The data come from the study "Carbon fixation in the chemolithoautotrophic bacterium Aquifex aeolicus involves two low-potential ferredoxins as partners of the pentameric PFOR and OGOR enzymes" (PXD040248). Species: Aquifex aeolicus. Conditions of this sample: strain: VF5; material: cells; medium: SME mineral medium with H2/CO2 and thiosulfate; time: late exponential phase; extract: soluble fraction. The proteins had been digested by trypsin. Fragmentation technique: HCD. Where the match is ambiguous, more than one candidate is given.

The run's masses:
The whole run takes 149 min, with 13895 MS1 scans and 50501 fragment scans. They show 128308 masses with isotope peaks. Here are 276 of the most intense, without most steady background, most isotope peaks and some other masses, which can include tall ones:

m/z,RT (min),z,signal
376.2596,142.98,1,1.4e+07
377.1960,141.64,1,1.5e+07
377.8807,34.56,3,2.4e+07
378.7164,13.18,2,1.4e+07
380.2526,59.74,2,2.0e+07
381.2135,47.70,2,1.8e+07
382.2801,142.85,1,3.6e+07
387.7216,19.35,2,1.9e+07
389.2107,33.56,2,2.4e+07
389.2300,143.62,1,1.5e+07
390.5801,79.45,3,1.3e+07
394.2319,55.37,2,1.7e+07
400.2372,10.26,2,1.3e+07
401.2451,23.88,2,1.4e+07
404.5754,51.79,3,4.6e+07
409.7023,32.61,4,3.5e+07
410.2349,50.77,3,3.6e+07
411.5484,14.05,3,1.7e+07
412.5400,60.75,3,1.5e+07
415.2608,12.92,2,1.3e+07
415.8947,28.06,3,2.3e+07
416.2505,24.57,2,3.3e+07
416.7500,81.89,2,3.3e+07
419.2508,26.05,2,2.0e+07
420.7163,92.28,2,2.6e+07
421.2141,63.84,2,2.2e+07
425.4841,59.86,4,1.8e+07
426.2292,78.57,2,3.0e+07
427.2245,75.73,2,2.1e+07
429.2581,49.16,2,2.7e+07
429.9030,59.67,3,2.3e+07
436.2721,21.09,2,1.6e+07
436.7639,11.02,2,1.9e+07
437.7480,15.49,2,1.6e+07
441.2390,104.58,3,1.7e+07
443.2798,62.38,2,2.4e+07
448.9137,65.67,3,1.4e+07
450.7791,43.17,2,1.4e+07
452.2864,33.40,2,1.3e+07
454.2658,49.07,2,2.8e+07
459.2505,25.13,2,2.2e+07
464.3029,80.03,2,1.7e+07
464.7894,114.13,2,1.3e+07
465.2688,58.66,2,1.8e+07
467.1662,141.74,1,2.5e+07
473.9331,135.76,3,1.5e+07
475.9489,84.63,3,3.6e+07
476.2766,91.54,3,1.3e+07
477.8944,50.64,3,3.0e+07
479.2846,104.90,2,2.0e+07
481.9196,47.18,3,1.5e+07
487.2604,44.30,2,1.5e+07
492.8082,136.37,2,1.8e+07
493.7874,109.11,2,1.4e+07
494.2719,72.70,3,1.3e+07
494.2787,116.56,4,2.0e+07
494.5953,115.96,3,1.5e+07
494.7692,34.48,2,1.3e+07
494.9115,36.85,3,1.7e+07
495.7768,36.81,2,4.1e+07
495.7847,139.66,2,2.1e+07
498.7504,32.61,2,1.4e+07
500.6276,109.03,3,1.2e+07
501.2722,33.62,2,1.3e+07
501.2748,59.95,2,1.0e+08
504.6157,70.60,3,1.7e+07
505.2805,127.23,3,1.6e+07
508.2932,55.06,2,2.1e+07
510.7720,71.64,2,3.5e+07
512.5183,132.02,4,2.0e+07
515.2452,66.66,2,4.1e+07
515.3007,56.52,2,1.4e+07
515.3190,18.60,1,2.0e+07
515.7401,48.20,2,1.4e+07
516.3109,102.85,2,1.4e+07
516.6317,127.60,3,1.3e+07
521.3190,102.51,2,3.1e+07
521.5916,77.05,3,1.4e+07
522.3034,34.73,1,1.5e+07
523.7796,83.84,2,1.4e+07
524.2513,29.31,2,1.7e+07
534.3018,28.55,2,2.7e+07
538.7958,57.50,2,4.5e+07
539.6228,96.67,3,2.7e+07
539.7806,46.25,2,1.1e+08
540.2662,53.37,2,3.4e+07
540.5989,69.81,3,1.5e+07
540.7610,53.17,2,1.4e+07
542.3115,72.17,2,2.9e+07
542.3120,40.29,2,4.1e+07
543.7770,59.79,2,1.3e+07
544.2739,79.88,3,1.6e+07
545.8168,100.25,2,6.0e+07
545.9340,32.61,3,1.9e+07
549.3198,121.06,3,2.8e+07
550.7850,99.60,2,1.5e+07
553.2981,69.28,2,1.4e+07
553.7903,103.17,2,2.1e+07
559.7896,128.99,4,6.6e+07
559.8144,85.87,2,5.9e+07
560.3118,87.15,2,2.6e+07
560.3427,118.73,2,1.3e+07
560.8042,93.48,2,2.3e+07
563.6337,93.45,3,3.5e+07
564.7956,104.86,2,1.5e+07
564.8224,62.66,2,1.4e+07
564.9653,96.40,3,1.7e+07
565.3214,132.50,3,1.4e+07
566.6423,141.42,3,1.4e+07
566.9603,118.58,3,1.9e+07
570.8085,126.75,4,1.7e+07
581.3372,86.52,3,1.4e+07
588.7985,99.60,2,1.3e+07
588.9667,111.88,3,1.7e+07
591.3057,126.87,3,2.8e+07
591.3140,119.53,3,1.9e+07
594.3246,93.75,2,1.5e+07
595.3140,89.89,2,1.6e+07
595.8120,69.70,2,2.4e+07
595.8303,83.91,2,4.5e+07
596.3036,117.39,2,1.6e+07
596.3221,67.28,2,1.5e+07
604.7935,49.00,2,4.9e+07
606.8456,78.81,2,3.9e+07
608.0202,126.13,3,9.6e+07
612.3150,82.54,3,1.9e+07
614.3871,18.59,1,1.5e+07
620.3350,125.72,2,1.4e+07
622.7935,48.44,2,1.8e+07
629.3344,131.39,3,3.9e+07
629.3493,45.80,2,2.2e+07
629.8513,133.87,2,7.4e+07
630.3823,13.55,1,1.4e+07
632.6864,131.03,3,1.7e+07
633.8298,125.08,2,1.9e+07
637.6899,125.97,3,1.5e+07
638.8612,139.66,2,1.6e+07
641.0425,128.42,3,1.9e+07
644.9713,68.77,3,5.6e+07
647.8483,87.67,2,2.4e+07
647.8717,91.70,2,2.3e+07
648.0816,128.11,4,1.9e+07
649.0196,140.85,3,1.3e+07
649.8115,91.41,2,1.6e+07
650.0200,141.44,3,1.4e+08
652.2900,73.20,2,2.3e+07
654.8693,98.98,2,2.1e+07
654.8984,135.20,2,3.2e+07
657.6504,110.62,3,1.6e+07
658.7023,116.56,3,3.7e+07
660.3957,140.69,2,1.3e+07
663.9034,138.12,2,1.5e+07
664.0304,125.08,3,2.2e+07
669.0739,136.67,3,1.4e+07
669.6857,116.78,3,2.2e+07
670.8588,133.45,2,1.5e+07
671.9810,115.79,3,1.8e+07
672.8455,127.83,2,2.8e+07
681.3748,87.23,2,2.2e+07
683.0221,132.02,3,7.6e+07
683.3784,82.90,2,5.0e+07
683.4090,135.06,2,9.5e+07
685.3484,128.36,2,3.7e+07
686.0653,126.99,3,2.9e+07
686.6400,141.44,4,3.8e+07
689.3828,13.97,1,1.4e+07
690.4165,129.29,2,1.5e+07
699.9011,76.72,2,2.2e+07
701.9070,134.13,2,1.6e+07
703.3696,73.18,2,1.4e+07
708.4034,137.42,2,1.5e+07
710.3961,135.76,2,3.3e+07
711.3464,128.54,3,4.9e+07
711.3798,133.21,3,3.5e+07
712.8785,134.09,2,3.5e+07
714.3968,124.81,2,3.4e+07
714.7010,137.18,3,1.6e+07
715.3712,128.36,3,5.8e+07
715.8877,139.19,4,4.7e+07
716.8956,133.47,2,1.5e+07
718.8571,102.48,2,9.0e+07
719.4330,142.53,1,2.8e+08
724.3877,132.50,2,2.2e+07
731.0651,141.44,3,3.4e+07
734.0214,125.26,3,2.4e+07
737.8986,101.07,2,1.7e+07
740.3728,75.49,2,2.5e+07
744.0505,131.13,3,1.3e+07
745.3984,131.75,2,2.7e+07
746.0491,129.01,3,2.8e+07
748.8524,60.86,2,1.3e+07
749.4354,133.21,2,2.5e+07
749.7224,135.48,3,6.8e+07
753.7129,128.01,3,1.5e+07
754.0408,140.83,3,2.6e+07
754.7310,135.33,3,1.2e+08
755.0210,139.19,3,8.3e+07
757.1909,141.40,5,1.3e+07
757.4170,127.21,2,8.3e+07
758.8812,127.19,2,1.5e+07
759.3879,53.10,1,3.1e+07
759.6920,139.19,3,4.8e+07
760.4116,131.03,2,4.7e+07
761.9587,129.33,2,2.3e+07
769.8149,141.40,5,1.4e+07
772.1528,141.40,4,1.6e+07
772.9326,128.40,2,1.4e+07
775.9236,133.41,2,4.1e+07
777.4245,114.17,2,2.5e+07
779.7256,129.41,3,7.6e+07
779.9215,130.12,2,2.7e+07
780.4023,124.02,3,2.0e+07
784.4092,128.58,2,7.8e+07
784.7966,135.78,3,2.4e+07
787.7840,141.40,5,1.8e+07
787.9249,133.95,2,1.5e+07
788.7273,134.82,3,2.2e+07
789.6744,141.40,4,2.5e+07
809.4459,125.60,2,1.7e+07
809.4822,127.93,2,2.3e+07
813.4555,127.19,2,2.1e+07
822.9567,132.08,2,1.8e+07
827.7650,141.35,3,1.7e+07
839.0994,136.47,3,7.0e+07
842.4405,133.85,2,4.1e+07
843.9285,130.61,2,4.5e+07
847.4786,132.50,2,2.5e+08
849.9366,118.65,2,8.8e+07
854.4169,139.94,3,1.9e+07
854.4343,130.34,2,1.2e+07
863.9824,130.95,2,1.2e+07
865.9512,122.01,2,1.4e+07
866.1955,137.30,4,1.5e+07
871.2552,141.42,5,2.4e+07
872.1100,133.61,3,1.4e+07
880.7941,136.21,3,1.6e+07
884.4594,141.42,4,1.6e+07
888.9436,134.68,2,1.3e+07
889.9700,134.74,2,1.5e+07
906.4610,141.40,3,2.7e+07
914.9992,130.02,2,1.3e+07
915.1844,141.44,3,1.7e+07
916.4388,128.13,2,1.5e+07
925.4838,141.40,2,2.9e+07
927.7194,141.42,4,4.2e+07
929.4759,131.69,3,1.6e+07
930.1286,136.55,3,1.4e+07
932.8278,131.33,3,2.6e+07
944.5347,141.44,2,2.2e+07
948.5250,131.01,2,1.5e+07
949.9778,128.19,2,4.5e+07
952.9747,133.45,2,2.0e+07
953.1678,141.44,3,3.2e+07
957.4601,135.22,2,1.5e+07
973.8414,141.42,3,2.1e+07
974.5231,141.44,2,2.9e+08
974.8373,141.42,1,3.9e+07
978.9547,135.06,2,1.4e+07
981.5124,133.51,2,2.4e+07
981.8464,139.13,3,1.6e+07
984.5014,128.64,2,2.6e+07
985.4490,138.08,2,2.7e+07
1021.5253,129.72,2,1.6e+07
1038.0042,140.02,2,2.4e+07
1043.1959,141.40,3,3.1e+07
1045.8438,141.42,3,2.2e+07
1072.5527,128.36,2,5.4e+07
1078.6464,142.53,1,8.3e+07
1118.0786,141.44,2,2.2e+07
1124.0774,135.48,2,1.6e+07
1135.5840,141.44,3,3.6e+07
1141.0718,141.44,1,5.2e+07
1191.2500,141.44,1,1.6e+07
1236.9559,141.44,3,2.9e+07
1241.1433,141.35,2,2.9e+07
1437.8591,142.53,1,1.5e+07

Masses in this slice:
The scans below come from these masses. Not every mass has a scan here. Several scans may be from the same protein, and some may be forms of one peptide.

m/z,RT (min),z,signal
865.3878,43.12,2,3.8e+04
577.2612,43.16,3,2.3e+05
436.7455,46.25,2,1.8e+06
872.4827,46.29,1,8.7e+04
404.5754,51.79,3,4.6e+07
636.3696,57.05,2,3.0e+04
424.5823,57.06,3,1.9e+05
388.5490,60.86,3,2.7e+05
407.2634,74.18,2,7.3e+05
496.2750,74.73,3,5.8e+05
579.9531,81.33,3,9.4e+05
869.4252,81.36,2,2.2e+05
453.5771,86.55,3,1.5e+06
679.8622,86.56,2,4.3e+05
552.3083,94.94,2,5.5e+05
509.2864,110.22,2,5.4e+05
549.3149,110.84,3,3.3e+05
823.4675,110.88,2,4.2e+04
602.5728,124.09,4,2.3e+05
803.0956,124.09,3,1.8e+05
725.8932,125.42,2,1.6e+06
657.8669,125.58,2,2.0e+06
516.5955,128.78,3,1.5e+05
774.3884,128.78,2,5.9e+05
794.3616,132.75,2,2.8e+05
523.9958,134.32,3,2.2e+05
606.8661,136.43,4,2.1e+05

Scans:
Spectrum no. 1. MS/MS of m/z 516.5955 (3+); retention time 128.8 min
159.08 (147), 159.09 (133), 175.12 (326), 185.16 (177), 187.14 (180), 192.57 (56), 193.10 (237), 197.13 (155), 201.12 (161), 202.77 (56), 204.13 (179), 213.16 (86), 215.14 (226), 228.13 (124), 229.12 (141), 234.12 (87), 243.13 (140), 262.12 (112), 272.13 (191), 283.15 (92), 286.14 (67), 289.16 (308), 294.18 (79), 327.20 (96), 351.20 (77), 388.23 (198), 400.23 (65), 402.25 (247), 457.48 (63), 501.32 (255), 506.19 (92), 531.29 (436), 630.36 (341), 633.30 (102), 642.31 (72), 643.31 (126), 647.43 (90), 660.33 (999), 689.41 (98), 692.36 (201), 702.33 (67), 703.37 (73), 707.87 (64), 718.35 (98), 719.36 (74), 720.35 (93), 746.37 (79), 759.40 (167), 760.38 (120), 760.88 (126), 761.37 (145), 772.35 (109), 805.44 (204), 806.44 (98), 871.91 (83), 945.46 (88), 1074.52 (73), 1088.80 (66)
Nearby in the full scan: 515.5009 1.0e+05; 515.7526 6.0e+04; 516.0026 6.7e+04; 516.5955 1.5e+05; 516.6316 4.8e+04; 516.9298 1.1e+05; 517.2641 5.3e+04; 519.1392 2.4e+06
What each peak is:
- y(1), 175.12
- a(2), 185.16
- int(VE-28), 201.12
- b(2), 213.16
- int(EI-28), 215.14
- int(LN), 228.13
- int(VE), 229.12
- int(NF-28), 234.12
- int(EI), 243.13
- int(NF), 262.12
- y(2)-17, 272.13
- int(DAV), 286.14
- y(2), 289.16
- b(3), 327.20
- y(3), 402.25
- int(NFED), 506.19
- y(4), 531.29
- y(5)-18, 642.31
- y(5), 660.33
- b(6), 718.35
- y(6), 759.40
- b(7)-17, 772.35
- y(8), 945.46
- y(9), 1074.52
Match: VLNFEDAVEEINR, very strong, 99%
From: HTH deoR-type domain-containing protein (aq_2049, O67835)

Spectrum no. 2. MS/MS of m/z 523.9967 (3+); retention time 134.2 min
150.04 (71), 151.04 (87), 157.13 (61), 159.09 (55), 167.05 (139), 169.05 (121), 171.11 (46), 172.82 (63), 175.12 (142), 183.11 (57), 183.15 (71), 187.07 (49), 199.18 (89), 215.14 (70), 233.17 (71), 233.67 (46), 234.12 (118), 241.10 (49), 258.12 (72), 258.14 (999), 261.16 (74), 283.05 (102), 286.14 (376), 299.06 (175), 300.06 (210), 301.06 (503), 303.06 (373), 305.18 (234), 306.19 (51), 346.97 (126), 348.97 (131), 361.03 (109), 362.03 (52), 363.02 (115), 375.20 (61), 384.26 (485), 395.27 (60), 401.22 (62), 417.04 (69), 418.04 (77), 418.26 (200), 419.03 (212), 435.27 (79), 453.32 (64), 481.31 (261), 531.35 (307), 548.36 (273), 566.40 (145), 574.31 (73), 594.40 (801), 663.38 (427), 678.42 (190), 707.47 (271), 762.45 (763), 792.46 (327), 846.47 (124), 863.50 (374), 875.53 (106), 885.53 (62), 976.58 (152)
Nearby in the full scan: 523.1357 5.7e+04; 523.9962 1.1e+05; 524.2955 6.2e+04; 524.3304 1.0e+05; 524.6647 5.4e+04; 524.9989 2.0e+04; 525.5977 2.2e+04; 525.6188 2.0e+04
What each peak is:
- b(2)-17, 183.11
- y(3), 305.18
- int(NFL), 375.20
- b(4), 384.26
- int(ALPI), 395.27
- y(4), 418.26
- a(5), 453.32
- b(5), 481.31
- y(5), 531.35
- a(6), 566.40
- b(6), 594.40
- y(6), 678.42
- b(7), 707.47
- y(7), 792.46
- y(8)-17, 846.47
- y(8), 863.50
- b(9)-17, 875.53
- y(9), 976.58
Match: KAALPILANFLLSAK, very strong, 99%
From: Beta sliding clamp (dnaN, O67725)

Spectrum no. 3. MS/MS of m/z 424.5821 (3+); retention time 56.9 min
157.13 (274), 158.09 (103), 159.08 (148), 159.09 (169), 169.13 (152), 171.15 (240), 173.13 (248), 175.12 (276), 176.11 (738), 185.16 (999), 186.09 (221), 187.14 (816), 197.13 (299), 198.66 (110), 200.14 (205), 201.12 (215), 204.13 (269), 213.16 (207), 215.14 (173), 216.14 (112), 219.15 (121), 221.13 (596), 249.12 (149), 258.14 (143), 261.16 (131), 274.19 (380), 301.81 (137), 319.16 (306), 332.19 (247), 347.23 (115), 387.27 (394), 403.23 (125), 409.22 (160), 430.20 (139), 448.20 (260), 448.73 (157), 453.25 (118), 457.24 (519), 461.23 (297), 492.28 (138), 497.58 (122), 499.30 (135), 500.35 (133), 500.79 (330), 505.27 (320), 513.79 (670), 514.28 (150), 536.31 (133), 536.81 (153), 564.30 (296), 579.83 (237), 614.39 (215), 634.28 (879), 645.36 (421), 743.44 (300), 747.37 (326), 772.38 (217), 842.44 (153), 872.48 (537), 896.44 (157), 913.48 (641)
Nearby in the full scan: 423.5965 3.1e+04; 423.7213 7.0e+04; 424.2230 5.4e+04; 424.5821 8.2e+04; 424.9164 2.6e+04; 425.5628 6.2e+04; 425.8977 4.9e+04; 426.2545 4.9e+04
What each peak is:
- y(1)-17, 158.09
- a(2), 173.13
- y(1), 175.12
- b(2), 201.12
- y(2), 274.19
- y(3), 387.27
- y(8)-17^2, 492.28
- y(4), 500.35
- y(8)^2, 500.79
- y(9)^2, 536.31
- y(9)^2 isotope, 536.81
- y(10)^2, 579.83
- y(6), 743.44
- b(7), 772.38
- y(7), 872.48
Match: LSAKEENLIVR, very strong, 99%
From: Beta sliding clamp (dnaN, O67725)

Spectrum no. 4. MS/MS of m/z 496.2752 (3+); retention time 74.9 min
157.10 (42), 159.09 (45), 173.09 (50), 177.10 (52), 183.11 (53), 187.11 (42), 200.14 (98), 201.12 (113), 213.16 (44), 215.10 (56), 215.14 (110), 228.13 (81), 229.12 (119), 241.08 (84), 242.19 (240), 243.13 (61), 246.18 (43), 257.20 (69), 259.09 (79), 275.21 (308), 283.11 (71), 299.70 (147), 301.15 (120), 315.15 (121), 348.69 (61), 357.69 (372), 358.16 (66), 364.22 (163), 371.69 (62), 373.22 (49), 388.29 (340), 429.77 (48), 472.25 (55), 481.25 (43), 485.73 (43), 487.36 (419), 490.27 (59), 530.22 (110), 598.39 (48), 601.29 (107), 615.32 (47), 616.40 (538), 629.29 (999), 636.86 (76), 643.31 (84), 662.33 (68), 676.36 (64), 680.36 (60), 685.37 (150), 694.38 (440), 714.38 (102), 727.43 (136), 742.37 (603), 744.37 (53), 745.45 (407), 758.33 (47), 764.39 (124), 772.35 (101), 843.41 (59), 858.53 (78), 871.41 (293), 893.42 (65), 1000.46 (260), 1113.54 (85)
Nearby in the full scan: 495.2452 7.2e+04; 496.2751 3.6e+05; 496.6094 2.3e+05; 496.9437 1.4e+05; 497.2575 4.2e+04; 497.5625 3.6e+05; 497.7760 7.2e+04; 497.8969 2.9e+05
What each peak is:
- b(3)-18^2, 177.10
- a(2), 187.11
- int(EV-28), 201.12
- int(VL), 213.16
- b(2), 215.10
- int(EL-28), 215.14
- int(EV), 229.12
- int(EE-18), 241.08
- int(LK), 242.19
- int(EL), 243.13
- y(2)-18, 257.20
- int(EE), 259.09
- y(2), 275.21
- y(5)-18^2, 299.70
- b(5)^2, 315.15
- int(EEV), 358.16
- y(6)-18^2, 364.22
- b(6)^2, 371.69
- y(6)^2, 373.22
- y(3), 388.29
- y(7)^2, 429.77
- y(4), 487.36
- p-18^3, 490.27
- int(DREE), 530.22
- y(5)-18, 598.39
- a(5), 601.29
- y(5), 616.40
- b(5), 629.29
- y(10)^2, 636.86
- y(11)-18^2, 685.37
- y(11)^2, 694.38
- a(6), 714.38
- y(6)-18, 727.43
- b(6), 742.37
- y(6), 745.45
- a(7), 843.41
- y(7), 858.53
- b(7), 871.41
- b(8), 1000.46
Match: VDREELEEVLKK, very strong, 99%
From: Beta sliding clamp (dnaN, O67725)

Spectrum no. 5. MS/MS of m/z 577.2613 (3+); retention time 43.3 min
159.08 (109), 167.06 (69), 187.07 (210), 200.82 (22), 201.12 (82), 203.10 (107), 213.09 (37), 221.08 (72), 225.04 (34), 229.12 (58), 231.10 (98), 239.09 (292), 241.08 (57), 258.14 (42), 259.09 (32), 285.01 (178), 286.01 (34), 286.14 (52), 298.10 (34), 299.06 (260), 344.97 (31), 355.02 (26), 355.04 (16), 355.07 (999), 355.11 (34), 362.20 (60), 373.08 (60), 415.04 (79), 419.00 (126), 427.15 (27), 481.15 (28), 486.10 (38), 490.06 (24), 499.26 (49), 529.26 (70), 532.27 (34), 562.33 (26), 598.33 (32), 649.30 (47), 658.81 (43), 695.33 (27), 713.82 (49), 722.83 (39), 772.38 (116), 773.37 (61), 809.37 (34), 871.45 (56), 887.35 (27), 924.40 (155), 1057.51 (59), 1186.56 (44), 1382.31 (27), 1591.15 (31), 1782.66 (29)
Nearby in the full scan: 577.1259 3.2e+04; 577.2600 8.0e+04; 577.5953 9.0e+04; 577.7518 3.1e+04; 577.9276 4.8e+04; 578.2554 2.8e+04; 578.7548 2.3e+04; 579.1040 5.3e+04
What each peak is:
- a(2), 159.08
- b(2), 187.07
- a(3), 258.14
- b(3), 286.14
- y(3), 362.20
- y(4), 499.26
- y(9)^2, 529.26
- y(5), 598.33
- y(11)-18^2, 649.30
- y(12)-18^2, 713.82
- y(12)^2, 722.83
- y(6), 772.38
- y(7), 871.45
- y(9), 1057.51
- y(10), 1186.56
Match: GEVEEEGEVC(pam)VHSQK, strong, 90%
From: Beta sliding clamp (dnaN, O67725)

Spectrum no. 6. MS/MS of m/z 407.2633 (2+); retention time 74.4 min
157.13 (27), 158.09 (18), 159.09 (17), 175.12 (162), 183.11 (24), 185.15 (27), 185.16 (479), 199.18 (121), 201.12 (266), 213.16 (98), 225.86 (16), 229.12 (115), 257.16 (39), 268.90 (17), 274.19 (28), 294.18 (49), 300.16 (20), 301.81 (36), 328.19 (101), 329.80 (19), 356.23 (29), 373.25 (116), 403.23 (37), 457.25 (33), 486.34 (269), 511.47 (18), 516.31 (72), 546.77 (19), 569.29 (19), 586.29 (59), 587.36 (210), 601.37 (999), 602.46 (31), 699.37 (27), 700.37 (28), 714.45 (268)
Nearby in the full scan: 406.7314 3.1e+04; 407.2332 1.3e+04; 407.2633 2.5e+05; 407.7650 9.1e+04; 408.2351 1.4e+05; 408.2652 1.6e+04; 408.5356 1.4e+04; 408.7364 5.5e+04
What each peak is:
- y(1)-17, 158.09
- y(1), 175.12
- a(2), 185.16
- int(LD-28), 201.12
- b(2), 213.16
- int(LD), 229.12
- y(2)-17, 257.16
- y(2), 274.19
- b(3), 328.19
- y(3)-17, 356.23
- y(3), 373.25
- y(4), 486.34
- y(5), 601.37
- y(6), 714.45
Match: VLDIVVR, very strong, 99%
From: Glycerol-3-phosphate cytidyltransferase (tagD2, O67380)

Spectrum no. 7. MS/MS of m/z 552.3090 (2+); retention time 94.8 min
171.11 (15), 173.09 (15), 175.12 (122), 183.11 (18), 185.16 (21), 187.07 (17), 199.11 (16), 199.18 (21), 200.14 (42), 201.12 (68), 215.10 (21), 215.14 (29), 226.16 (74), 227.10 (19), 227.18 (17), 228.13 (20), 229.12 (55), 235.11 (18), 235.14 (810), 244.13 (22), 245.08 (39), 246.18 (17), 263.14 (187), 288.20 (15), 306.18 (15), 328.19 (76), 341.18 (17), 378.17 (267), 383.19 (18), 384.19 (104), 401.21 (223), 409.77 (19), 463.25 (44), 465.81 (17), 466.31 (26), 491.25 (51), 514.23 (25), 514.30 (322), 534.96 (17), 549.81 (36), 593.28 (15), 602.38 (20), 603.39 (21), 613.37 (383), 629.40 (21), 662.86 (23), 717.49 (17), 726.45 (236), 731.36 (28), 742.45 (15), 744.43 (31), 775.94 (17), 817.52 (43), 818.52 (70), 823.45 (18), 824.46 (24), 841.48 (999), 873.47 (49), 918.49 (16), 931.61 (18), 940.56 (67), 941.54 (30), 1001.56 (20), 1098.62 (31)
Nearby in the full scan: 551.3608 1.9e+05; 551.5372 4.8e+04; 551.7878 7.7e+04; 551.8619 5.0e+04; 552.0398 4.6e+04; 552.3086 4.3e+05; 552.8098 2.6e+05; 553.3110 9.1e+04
What each peak is:
- y(1), 175.12
- int(PE-28), 199.11
- int(DL-28), 201.12
- int(VD), 215.10
- int(PE), 227.10
- int(DL), 229.12
- a(2), 235.14
- b(2), 263.14
- int(VDL), 328.19
- b(3), 378.17
- y(3)-17, 384.19
- y(3), 401.21
- a(4), 463.25
- b(4), 491.25
- y(4), 514.30
- y(5), 613.37
- y(6), 726.45
- y(7), 841.48
Match: YVDLVIPER, very strong, 99%
From: Glycerol-3-phosphate cytidyltransferase (tagD2, O67380)
Probable second peptide in the scan: YVEDFPKPEPKEDEVLIR (4+, m/z 551.54): y(2) 288.20, y(5) 629.40, y(7) 873.47, y(8) 1001.56, y(9) 1098.62

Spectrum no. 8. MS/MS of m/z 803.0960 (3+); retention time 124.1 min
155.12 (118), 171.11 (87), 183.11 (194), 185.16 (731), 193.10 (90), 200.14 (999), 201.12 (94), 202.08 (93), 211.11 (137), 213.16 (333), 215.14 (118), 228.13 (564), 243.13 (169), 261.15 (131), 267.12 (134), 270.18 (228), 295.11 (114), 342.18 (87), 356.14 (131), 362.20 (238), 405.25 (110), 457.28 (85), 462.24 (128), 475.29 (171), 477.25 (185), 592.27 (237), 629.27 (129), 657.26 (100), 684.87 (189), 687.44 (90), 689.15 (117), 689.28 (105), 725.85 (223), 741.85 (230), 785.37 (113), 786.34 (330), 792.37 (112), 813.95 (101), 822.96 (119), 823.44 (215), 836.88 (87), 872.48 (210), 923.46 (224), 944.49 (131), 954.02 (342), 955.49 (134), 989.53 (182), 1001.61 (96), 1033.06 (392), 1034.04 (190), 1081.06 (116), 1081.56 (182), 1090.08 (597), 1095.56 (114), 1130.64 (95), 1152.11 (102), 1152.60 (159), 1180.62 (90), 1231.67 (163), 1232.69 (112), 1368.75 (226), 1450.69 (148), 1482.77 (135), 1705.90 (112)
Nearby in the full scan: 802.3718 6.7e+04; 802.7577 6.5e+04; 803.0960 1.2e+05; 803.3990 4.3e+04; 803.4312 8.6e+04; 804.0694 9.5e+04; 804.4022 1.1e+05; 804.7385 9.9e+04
What each peak is:
- int(LV-28), 185.16
- a(2), 200.14
- int(NS), 202.08
- b(2)-17, 211.11
- int(LV), 213.16
- int(IT), 215.14
- b(2), 228.13
- y(3), 261.15
- b(3), 342.18
- y(4), 362.20
- y(5)-18, 457.28
- y(5), 475.29
- y(13)^2, 684.87
- y(7), 687.44
- y(15)-18^2, 813.95
- y(15)^2, 822.96
- y(16)^2, 872.48
- y(17)^2, 954.02
- y(18)^2, 989.53
- y(10), 1001.61
- y(19)^2, 1033.06
- y(20)-18^2, 1081.06
- y(20)-17^2, 1081.56
- y(20)^2, 1090.08
- y(11), 1130.64
- y(12), 1231.67
- y(13), 1368.75
Match: NLNSAYVYLHTEGEKLVITGGK isolated at M+1, very strong, 99%
From: Beta sliding clamp (dnaN, O67725)

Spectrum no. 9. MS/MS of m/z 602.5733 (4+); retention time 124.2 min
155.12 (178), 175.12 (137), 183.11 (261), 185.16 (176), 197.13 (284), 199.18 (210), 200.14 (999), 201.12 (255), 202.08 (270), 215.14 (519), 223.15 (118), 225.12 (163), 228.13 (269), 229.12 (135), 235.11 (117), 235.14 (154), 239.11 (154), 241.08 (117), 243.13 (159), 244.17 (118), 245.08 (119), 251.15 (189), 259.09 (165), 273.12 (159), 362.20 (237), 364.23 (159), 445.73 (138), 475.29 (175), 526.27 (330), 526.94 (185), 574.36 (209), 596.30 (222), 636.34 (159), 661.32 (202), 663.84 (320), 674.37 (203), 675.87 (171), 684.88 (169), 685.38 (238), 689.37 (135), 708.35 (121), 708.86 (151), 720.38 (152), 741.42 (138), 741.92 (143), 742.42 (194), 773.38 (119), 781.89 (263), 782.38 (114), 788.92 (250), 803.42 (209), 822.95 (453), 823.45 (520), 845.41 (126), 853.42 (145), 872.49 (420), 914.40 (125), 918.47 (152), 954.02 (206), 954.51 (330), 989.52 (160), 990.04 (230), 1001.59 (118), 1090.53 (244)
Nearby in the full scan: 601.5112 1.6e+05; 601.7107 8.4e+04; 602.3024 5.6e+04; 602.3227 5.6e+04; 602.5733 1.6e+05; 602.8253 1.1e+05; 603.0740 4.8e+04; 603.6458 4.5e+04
What each peak is:
- a(2), 200.14
- b(2), 228.13
- int(NSA), 273.12
- y(4), 362.20
- y(5), 475.29
- y(6), 574.36
- y(17)^3, 636.34
- y(13)-18^2, 675.87
- y(13)^2, 684.88
- y(13)^2 isotope, 685.38
- y(14)^2, 741.42
- y(14)^2 isotope, 741.92
- y(14)^2 2nd isotope, 742.42
- y(15)^2, 822.95
- y(15)^2 isotope, 823.45
- y(16)^2, 872.49
- y(17)^2, 954.02
- y(17)^2 isotope, 954.51
- y(18)^2, 989.52
- y(10), 1001.59
Match: NLNSAYVYLHTEGEKLVITGGK isolated at M+1, very strong, 98%
From: Beta sliding clamp (dnaN, O67725)

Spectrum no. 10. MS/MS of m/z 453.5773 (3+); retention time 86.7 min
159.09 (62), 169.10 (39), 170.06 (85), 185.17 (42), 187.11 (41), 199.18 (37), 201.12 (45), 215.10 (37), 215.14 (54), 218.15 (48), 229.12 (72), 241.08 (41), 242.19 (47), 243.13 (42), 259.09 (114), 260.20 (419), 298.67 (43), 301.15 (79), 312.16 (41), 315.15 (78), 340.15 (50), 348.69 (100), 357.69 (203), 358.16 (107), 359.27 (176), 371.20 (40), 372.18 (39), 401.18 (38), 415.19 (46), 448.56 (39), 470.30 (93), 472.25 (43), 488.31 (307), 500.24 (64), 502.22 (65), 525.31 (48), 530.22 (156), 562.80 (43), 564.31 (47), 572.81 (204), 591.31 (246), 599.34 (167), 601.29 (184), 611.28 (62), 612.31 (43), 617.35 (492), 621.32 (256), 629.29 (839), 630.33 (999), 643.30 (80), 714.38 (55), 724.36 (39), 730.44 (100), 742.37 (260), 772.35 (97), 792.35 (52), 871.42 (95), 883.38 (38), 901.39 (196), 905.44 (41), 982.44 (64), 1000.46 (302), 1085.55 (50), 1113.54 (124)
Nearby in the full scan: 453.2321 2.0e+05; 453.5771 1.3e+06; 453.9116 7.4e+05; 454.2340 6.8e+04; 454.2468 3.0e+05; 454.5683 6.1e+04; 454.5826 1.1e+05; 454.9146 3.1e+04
Relative to scan 4, the neutral mass is about 128.09 Da lighter. The peaks in common include scan 4's b(2), b(5), b(5)^2, b(6), b(7) and b(8). Shifted by that mass: scan 4's y(3) to 260.20 (y(2) here), y(4) to 359.27 (y(3) here), y(5) to 488.31 (y(4) here), y(6) to 617.35 (y(5) here), y(7) to 730.44 (y(6) here).
What each peak is:
- a(2), 187.11
- int(EV-28), 201.12
- b(2), 215.10
- int(EL-28), 215.14
- int(EV), 229.12
- int(EE-18), 241.08
- y(2)-18, 242.19
- int(EL), 243.13
- int(EE), 259.09
- y(2), 260.20
- b(5)^2, 315.15
- y(3), 359.27
- b(3), 371.20
- int(EEL), 372.18
- int(DRE), 401.18
- int(REE), 415.19
- y(4)-18, 470.30
- a(4), 472.25
- y(4), 488.31
- b(4), 500.24
- int(DREE), 530.22
- y(9)^2, 572.81
- y(5)-18, 599.34
- a(5), 601.29
- b(5)-18, 611.28
- y(5), 617.35
- y(10)-18^2, 621.32
- b(5), 629.29
- y(10)^2, 630.33
- a(6), 714.38
- b(6)-18, 724.36
- y(6), 730.44
- b(6), 742.37
- b(7), 871.42
- b(8)-18, 982.44
- b(8), 1000.46
Match: VDREELEEVLK, very strong, 99%
From: Beta sliding clamp (dnaN, O67725)

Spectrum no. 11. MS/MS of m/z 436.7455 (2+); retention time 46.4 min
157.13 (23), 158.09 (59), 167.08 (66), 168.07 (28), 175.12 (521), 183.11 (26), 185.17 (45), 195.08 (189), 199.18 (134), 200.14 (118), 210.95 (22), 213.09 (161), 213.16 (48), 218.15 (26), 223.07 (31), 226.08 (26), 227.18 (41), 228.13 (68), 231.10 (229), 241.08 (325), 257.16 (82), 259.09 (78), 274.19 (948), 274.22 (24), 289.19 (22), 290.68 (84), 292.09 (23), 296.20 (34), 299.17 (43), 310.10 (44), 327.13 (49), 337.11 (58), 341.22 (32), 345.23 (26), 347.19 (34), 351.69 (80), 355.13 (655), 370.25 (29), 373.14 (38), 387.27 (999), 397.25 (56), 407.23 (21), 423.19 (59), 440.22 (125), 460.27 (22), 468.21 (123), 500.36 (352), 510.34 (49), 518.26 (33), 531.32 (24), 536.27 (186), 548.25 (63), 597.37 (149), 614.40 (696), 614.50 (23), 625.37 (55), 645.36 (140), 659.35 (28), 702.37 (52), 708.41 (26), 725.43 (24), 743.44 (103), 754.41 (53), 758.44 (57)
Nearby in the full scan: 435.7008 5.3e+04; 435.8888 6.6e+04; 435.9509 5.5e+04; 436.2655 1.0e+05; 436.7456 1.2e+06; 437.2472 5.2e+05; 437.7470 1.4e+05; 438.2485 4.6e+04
Relative to scan 3, this peptide measures about 399.25 Da lighter. The peaks in common include that scan's y(1), y(2), y(3), y(4) and y(6). Shifted by that mass: that scan's b(7) to 373.14 (b(3) here).
What each peak is:
- y(1)-17, 158.09
- y(1), 175.12
- int(IV-28), 185.17
- int(NL-28), 200.14
- int(IV), 213.16
- int(NL), 228.13
- a(2), 231.10
- b(2)-18, 241.08
- y(2)-17, 257.16
- b(2), 259.09
- y(2), 274.19
- b(3)-18, 355.13
- y(3)-17, 370.25
- b(3), 373.14
- y(3), 387.27
- b(4)-18, 468.21
- y(4), 500.36
- y(5)-17, 597.37
- y(5), 614.40
- y(6)-18, 725.43
- y(6), 743.44
Match: EENLIVR, very strong, 99%
From: Beta sliding clamp (dnaN, O67725)
Probable second peptide in the scan: IINALAEK (2+, m/z 436.27): b(2) 227.18, b(3) 341.22, y(3) 347.19, y(4) 460.27, y(5) 531.32, y(6) 645.36, y(7) 758.44

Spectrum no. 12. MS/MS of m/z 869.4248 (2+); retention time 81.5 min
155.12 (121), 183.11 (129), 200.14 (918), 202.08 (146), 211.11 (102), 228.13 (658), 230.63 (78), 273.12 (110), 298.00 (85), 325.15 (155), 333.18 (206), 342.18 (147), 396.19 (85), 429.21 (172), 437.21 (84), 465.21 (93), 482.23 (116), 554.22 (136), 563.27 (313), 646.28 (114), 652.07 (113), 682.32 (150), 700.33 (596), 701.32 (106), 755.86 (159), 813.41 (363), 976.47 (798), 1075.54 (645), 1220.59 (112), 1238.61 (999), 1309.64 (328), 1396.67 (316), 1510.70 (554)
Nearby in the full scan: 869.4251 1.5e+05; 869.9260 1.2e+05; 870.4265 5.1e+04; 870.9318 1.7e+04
What each peak is:
- a(2), 200.14
- int(NS), 202.08
- b(2)-17, 211.11
- b(2), 228.13
- int(NSA), 273.12
- b(3)-17, 325.15
- y(3), 333.18
- b(3), 342.18
- b(4), 429.21
- b(5)-18, 482.23
- y(5), 563.27
- b(6)-17, 646.28
- y(6)-18, 682.32
- y(6), 700.33
- y(13)^2, 755.86
- y(7), 813.41
- y(8), 976.47
- y(9), 1075.54
- y(10)-18, 1220.59
- y(10), 1238.61
- y(11), 1309.64
- y(12), 1396.67
- y(13), 1510.70
Match: NLNSAYVYLHTEGEK, very strong, 99%
From: Beta sliding clamp (dnaN, O67725)

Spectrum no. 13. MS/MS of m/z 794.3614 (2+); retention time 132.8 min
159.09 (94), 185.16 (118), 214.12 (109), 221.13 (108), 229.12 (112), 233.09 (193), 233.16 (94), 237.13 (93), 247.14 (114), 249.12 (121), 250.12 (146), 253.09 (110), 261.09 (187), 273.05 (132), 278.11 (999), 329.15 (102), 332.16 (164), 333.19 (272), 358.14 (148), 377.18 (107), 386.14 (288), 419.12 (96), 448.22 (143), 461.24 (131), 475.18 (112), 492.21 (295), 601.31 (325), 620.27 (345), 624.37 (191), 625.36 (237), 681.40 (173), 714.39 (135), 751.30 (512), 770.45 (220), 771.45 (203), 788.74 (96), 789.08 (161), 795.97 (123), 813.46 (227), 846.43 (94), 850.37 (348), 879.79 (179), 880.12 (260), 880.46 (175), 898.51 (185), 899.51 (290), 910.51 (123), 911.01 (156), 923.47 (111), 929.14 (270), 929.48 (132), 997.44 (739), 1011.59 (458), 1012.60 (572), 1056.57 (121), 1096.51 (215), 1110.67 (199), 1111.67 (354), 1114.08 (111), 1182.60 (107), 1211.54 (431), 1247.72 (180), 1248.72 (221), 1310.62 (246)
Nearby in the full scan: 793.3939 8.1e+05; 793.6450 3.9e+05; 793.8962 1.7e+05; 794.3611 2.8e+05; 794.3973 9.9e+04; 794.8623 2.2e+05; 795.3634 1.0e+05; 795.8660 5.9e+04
What each peak is:
- Imm-W, 159.09
- a(2), 250.12
- b(2)-17, 261.09
- b(2), 278.11
- int(NVD), 329.15
- y(2), 333.19
- b(3), 377.18
- int(MGDD), 419.12
- y(3), 448.22
- int(VDVF), 461.24
- b(4)-17, 475.18
- b(4), 492.21
- y(5), 620.27
- y(6), 751.30
- y(7), 850.37
- y(8), 997.44
- y(9), 1096.51
- y(10), 1211.54
- y(11), 1310.62
Match: YNVDVFVMGDDWK, very strong, 99%
From: Glycerol-3-phosphate cytidyltransferase (tagD2, O67380)

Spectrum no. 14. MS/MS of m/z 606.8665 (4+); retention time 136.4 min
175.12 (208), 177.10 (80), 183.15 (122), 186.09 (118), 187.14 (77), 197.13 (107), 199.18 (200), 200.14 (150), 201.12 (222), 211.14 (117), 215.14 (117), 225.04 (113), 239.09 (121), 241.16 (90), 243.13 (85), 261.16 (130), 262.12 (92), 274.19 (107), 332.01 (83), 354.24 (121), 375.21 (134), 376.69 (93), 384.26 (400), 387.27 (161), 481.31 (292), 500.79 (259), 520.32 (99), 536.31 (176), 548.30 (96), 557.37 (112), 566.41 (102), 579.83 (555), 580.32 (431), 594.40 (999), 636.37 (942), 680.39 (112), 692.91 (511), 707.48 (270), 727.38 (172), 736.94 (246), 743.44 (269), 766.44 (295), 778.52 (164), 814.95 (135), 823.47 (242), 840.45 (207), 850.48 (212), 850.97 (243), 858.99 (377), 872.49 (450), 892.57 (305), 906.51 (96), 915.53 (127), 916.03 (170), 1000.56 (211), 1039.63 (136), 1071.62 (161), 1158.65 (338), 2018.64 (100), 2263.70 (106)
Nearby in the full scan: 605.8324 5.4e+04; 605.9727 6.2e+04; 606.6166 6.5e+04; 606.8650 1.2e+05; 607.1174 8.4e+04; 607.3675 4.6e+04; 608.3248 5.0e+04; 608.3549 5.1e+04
What each peak is:
- y(1), 175.12
- int(LP-28), 183.15
- int(AN), 186.09
- b(2), 200.14
- int(LS), 201.12
- int(LP), 211.14
- b(5)^2, 241.16
- int(FL), 261.16
- int(NF), 262.12
- y(2), 274.19
- b(7)^2, 354.24
- int(NFL), 375.21
- b(4), 384.26
- y(3), 387.27
- b(5), 481.31
- y(8)^2, 500.79
- b(10)^2, 520.32
- y(9)^2, 536.31
- y(10)^2, 579.83
- b(6), 594.40
- y(11)^2, 636.37
- y(12)^2, 692.91
- b(7), 707.48
- y(6), 743.44
- y(13)^2, 766.44
- b(8), 778.52
- y(14)-17^2, 814.95
- y(14)^2, 823.47
- y(15)-17^2, 850.48
- y(15)-17^2 isotope, 850.97
- y(15)^2, 858.99
- y(7), 872.49
- b(9), 892.57
- y(16)-18^2, 906.51
- y(16)^2, 915.53
- y(16)^2 isotope, 916.03
- y(8), 1000.56
- b(10), 1039.63
- y(9), 1071.62
- y(10), 1158.65
Match: KAALPILANFLLSAKEENLIVR isolated at M+1, very strong, 99%
From: Beta sliding clamp (dnaN, O67725)

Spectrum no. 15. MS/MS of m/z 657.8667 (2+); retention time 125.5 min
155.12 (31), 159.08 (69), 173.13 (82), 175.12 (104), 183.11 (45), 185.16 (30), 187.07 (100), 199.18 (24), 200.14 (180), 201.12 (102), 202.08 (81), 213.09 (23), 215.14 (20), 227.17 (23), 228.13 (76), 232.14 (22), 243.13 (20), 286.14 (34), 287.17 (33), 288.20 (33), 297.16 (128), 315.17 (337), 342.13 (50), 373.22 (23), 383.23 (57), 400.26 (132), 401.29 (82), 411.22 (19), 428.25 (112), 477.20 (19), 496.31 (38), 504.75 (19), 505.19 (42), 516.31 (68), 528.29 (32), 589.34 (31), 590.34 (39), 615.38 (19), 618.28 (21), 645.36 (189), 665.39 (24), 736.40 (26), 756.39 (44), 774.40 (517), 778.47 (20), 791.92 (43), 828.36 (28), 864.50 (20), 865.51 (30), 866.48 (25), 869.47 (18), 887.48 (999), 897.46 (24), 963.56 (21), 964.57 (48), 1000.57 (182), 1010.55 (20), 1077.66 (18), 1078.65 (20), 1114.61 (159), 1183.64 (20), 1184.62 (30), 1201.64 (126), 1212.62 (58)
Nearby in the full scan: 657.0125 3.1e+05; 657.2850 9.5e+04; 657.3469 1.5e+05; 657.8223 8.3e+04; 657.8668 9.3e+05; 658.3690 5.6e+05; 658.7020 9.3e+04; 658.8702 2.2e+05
What each peak is:
- a(2), 173.13
- y(1), 175.12
- b(2)-18, 183.11
- int(IL-28), 199.18
- int(NI-28), 200.14
- b(2), 201.12
- int(SN), 202.08
- int(LE-28), 215.14
- int(IL), 227.17
- int(NI), 228.13
- int(LE), 243.13
- a(3), 287.17
- y(2), 288.20
- b(3)-18, 297.16
- b(3), 315.17
- a(4), 400.26
- y(3), 401.29
- b(4)-17, 411.22
- b(4), 428.25
- y(4), 516.31
- y(5), 645.36
- y(6)-18, 756.39
- y(6), 774.40
- y(7)-18, 869.47
- y(7), 887.48
- y(8), 1000.57
- y(9), 1114.61
- y(10)-18, 1183.64
- y(10)-17, 1184.62
- y(10), 1201.64
Match: LSNILEEDILR, very strong, 99%
From: Glycerol-3-phosphate cytidyltransferase (tagD2, O67380)
Probable second peptide in the scan: GEVTPDEYIVFKPTLMK (3+, m/z 656.34): b(2) 187.07, b(3) 286.14, y(5) 589.34, y(7) 864.50, y(8) 963.56

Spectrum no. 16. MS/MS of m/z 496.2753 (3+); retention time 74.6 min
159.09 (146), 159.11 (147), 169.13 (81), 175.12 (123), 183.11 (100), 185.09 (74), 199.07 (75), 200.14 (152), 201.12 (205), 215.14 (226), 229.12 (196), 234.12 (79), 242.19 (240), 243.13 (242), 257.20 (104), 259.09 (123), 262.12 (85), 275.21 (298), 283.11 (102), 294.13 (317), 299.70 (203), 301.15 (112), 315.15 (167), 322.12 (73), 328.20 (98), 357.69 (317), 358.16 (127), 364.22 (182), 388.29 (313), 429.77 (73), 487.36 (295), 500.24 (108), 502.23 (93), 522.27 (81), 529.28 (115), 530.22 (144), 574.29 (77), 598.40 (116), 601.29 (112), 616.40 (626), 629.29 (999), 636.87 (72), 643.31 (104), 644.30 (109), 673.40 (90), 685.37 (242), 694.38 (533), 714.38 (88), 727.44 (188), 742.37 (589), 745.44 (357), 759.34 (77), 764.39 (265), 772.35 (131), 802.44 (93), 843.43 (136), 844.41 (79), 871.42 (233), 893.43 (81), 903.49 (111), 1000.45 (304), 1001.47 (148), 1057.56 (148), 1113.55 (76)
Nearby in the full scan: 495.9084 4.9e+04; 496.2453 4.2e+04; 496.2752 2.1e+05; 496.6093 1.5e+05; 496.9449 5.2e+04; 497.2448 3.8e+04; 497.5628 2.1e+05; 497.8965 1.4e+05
Same precursor as scan 4 and at about the same time. Shared peaks include that scan's y(2), y(3), y(4), y(5), y(6), y(7)^2, y(10)^2 and y(11)^2.
What each peak is:
- int(EV-28), 201.12
- int(EL-28), 215.14
- int(EV), 229.12
- int(LK), 242.19
- int(EL), 243.13
- y(2)-18, 257.20
- int(EE), 259.09
- y(2), 275.21
- y(5)-18^2, 299.70
- b(5)^2, 315.15
- int(EEV), 358.16
- y(6)-18^2, 364.22
- y(3), 388.29
- y(7)^2, 429.77
- y(4), 487.36
- b(4), 500.24
- int(DREE), 530.22
- y(5)-18, 598.40
- a(5), 601.29
- y(5), 616.40
- b(5), 629.29
- y(10)^2, 636.87
- y(11)-18^2, 685.37
- y(11)^2, 694.38
- y(6)-18, 727.44
- b(6), 742.37
- y(6), 745.44
- b(7), 871.42
- b(8), 1000.45
Match: VDREELEEVLKK, very strong, 99%
From: Beta sliding clamp (dnaN, O67725)

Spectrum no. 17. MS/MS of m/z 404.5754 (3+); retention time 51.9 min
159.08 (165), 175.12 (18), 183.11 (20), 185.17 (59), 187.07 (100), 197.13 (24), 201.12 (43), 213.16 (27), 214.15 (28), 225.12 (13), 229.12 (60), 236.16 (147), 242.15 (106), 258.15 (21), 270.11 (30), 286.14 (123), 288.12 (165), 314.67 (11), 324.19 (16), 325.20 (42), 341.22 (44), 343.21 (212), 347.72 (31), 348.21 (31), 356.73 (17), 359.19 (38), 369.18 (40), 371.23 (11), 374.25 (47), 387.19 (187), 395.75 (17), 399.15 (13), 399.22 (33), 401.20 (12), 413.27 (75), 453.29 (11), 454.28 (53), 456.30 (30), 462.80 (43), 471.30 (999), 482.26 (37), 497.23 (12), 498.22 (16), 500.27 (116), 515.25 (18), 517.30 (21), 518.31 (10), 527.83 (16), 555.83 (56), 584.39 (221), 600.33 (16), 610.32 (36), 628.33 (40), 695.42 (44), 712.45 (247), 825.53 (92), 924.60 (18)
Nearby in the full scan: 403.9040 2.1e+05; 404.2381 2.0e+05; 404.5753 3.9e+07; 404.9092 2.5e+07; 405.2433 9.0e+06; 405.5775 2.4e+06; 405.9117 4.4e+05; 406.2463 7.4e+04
What each peak is: no ion series assigned
Match: no confident match

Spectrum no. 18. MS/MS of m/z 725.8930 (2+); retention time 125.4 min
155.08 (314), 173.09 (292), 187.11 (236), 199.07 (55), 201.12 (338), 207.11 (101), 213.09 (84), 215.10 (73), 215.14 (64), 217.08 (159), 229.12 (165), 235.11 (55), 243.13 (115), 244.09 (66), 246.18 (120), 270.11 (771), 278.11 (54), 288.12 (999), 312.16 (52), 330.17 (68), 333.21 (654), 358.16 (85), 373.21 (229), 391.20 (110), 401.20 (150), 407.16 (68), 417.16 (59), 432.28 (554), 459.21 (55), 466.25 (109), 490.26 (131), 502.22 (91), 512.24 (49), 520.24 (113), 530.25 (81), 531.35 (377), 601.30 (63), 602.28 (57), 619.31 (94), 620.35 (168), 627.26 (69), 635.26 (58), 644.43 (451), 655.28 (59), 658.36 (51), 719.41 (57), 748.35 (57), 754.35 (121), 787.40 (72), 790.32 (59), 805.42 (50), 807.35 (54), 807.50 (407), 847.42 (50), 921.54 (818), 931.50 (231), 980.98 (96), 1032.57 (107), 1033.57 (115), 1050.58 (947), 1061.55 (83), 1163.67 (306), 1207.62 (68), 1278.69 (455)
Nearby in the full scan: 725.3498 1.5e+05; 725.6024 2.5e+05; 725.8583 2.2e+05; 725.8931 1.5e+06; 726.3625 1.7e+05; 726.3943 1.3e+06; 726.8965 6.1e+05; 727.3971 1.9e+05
What each peak is:
- b(2)-18, 155.08
- b(2), 173.09
- int(VS), 187.11
- int(TD-18), 199.07
- int(DL-28), 201.12
- int(LE-28), 215.14
- int(TD), 217.08
- int(DL), 229.12
- int(LE), 243.13
- int(EN), 244.09
- y(2), 246.18
- b(3)-18, 270.11
- int(NY), 278.11
- b(3), 288.12
- int(TDL-18), 312.16
- int(TDL), 330.17
- y(3), 333.21
- int(DLE), 358.16
- a(4), 373.21
- int(NYL), 391.20
- b(4), 401.20
- int(ENY), 407.16
- y(4), 432.28
- int(TDLE), 459.21
- int(NYLV), 490.26
- b(5)-18, 512.24
- int(LENY), 520.24
- b(5), 530.25
- y(5), 531.35
- b(6)-17, 627.26
- y(6), 644.43
- b(7)-17, 790.32
- b(7), 807.35
- y(7), 807.50
- y(8), 921.54
- y(9)-18, 1032.57
- y(9), 1050.58
- y(10), 1163.67
- y(11), 1278.69
Match: ATDLENYLVVSVK, very strong, 99%
From: Beta sliding clamp (dnaN, O67725)

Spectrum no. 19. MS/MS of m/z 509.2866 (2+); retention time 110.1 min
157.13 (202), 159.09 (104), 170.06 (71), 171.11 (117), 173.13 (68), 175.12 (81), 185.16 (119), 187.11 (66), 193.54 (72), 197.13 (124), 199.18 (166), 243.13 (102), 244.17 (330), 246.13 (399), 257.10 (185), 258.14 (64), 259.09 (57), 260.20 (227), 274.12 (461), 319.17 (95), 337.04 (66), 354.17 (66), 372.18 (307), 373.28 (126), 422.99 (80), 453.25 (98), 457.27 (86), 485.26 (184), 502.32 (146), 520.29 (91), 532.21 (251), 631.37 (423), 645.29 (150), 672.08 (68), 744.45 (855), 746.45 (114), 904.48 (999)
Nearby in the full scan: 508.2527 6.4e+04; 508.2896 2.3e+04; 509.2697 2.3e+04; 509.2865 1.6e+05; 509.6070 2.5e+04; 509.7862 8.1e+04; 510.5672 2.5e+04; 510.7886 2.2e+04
What each peak is:
- int(IE), 243.13
- a(2), 246.13
- int(EE), 259.09
- y(2), 260.20
- b(2), 274.12
- int(IEE-18), 354.17
- int(IEE), 372.18
- y(3), 373.28
- int(IEEI), 485.26
- y(4), 502.32
- int(C(cam)IEE), 532.21
- y(5), 631.37
- b(5), 645.29
- y(6), 744.45
- y(7), 904.48
Match: IC(cam)IEEILK, very strong, 99%
From: Glycerol-3-phosphate cytidyltransferase (tagD2, O67380)

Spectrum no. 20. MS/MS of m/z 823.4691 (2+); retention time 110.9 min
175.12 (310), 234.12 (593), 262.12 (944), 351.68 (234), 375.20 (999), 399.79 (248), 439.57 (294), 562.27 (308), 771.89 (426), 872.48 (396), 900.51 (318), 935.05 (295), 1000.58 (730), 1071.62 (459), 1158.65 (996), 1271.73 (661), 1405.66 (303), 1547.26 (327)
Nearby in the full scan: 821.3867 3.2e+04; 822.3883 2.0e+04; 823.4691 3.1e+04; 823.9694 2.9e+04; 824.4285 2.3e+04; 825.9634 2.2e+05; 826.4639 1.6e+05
What each peak is:
- y(1), 175.12
- a(2), 234.12
- b(2), 262.12
- b(3), 375.20
- y(7), 872.48
- y(8), 1000.58
- y(9), 1071.62
- y(10), 1158.65
- y(11), 1271.73
Match: NFLLSAKEENLIVR, very strong, 99%
From: Beta sliding clamp (dnaN, O67725)

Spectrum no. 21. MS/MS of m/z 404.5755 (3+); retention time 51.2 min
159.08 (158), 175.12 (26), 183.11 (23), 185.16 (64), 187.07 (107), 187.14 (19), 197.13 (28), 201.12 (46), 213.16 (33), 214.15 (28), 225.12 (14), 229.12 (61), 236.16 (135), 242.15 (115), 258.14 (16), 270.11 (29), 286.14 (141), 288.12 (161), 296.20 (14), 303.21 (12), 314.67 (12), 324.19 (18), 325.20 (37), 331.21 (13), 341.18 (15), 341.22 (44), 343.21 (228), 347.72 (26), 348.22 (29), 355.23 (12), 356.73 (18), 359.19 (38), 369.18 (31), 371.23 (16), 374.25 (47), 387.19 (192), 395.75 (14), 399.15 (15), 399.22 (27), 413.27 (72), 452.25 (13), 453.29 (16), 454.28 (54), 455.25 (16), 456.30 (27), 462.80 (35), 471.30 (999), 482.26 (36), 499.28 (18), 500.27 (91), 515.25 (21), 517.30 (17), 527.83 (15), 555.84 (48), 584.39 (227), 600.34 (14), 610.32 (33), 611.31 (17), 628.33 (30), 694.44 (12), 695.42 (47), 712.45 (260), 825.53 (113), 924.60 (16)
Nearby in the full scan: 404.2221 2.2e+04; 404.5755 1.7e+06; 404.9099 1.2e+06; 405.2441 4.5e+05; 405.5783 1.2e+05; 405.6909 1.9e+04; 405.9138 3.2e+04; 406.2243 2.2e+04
What each peak is:
- y(1), 175.12
- y(2), 303.21
- y(3), 374.25
- y(9)^2, 555.84
Match: TFVTYLLAKR, very weak, 30% or anything else, moderate, 70%
From: CobQ/CobB/MinD/ParA nucleotide binding domain-containing protein (EYH37_00370, A0A9D0YNU5), if the peptide is right

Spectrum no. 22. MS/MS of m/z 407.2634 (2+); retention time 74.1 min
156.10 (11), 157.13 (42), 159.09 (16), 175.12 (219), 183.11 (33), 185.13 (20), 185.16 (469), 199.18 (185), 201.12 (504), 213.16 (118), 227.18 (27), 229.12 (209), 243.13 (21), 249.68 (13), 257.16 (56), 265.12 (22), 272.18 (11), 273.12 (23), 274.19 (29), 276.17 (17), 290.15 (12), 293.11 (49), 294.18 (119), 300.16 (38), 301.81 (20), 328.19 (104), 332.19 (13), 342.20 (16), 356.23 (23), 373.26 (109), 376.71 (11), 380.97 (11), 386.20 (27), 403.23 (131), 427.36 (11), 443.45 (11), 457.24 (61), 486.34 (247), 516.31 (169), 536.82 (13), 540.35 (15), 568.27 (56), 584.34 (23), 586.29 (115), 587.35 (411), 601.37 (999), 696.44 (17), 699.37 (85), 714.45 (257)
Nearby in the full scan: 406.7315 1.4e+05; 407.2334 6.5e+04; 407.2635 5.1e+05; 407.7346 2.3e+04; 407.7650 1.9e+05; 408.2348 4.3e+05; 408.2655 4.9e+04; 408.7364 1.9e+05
The same precursor as scan 6 and at about the same time. Shared peaks include that scan's b(2), b(3), y(1), y(2), y(3), y(4), y(5) and y(6).
What each peak is:
- y(1), 175.12
- a(2), 185.16
- int(LD-28), 201.12
- b(2), 213.16
- int(LD), 229.12
- y(2)-17, 257.16
- y(2), 274.19
- b(3), 328.19
- int(LDI), 342.20
- y(3)-17, 356.23
- y(3), 373.26
- y(4), 486.34
- y(5)-17, 584.34
- y(5), 601.37
- y(6)-18, 696.44
- y(6), 714.45
Match: VLDIVVR, very strong, 99%
From: Glycerol-3-phosphate cytidyltransferase (tagD2, O67380)

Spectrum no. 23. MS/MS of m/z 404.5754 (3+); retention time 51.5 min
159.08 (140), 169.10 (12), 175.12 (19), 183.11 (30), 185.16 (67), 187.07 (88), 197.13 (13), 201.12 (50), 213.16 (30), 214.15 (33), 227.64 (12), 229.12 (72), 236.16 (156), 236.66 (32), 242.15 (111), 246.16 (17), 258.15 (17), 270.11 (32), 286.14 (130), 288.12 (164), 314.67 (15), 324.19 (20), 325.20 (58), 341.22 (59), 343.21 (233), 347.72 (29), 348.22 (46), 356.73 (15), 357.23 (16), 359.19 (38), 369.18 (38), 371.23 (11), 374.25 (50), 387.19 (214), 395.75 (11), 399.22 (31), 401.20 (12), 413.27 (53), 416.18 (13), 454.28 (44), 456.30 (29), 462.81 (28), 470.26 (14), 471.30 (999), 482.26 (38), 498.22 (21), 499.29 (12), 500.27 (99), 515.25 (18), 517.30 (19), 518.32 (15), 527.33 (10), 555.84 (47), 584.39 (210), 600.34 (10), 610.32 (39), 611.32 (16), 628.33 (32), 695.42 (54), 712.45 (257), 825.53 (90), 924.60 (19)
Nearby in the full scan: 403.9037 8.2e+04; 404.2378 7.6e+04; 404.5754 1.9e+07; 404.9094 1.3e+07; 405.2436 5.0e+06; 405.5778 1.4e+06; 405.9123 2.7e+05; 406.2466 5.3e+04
What each peak is: no ion series assigned
Match: no peptide assigned

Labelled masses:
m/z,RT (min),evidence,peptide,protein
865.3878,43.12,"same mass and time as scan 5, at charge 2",GEVEEEGEVC(pam)VHSQK,dnaN
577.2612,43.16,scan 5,GEVEEEGEVC(pam)VHSQK,dnaN
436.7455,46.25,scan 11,EENLIVR,dnaN
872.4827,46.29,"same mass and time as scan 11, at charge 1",EENLIVR,dnaN
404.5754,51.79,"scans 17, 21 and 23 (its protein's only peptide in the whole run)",TFVTYLLAKR (only a guess),"CobQ/CobB/MinD/ParA nucleotide binding domain-containing protein (A0A9D0YNU5), if the peptide is right (rests on one peptide)"
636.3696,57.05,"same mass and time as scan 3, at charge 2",LSAKEENLIVR,dnaN
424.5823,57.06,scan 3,LSAKEENLIVR,dnaN
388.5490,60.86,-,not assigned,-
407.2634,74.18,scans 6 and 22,VLDIVVR,tagD2
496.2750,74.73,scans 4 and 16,VDREELEEVLKK,dnaN
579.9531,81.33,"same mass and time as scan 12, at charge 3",NLNSAYVYLHTEGEK,dnaN
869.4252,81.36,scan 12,NLNSAYVYLHTEGEK,dnaN
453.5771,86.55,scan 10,VDREELEEVLK,dnaN
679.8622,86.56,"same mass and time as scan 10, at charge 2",VDREELEEVLK,dnaN
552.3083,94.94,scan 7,YVDLVIPER,tagD2
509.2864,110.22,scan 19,IC(cam)IEEILK,tagD2
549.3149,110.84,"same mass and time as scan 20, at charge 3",NFLLSAKEENLIVR,dnaN
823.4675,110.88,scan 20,NFLLSAKEENLIVR,dnaN
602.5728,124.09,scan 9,NLNSAYVYLHTEGEKLVITGGK isolated at M+1,dnaN
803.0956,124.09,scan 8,NLNSAYVYLHTEGEKLVITGGK isolated at M+1,dnaN
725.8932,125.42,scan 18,ATDLENYLVVSVK,dnaN
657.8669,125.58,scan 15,LSNILEEDILR,tagD2
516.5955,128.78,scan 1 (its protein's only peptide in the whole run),VLNFEDAVEEINR,HTH deoR-type domain-containing protein (O67835) (rests on one peptide)
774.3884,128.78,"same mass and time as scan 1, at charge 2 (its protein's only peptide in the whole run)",VLNFEDAVEEINR,HTH deoR-type domain-containing protein (O67835) (rests on one peptide)
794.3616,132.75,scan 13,YNVDVFVMGDDWK,tagD2
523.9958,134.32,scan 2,KAALPILANFLLSAK,dnaN
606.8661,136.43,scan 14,KAALPILANFLLSAKEENLIVR isolated at M+1,dnaN

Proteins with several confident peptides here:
- Scans 2, 3, 4, 5, 8, 9, 10, 11, 12, 14, 16, 18 and 20: 11 peptides of Beta sliding clamp (dnaN, O67725). These scans cover residues 5-16, 24-73 and 80-101 of its 363 residues.
- Scans 6, 7, 13, 15, 19 and 22: 5 peptides of Glycerol-3-phosphate cytidyltransferase (tagD2, O67380). These scans cover residues 68-76, 88-100, 133-150 and 153-160 of its 168 residues.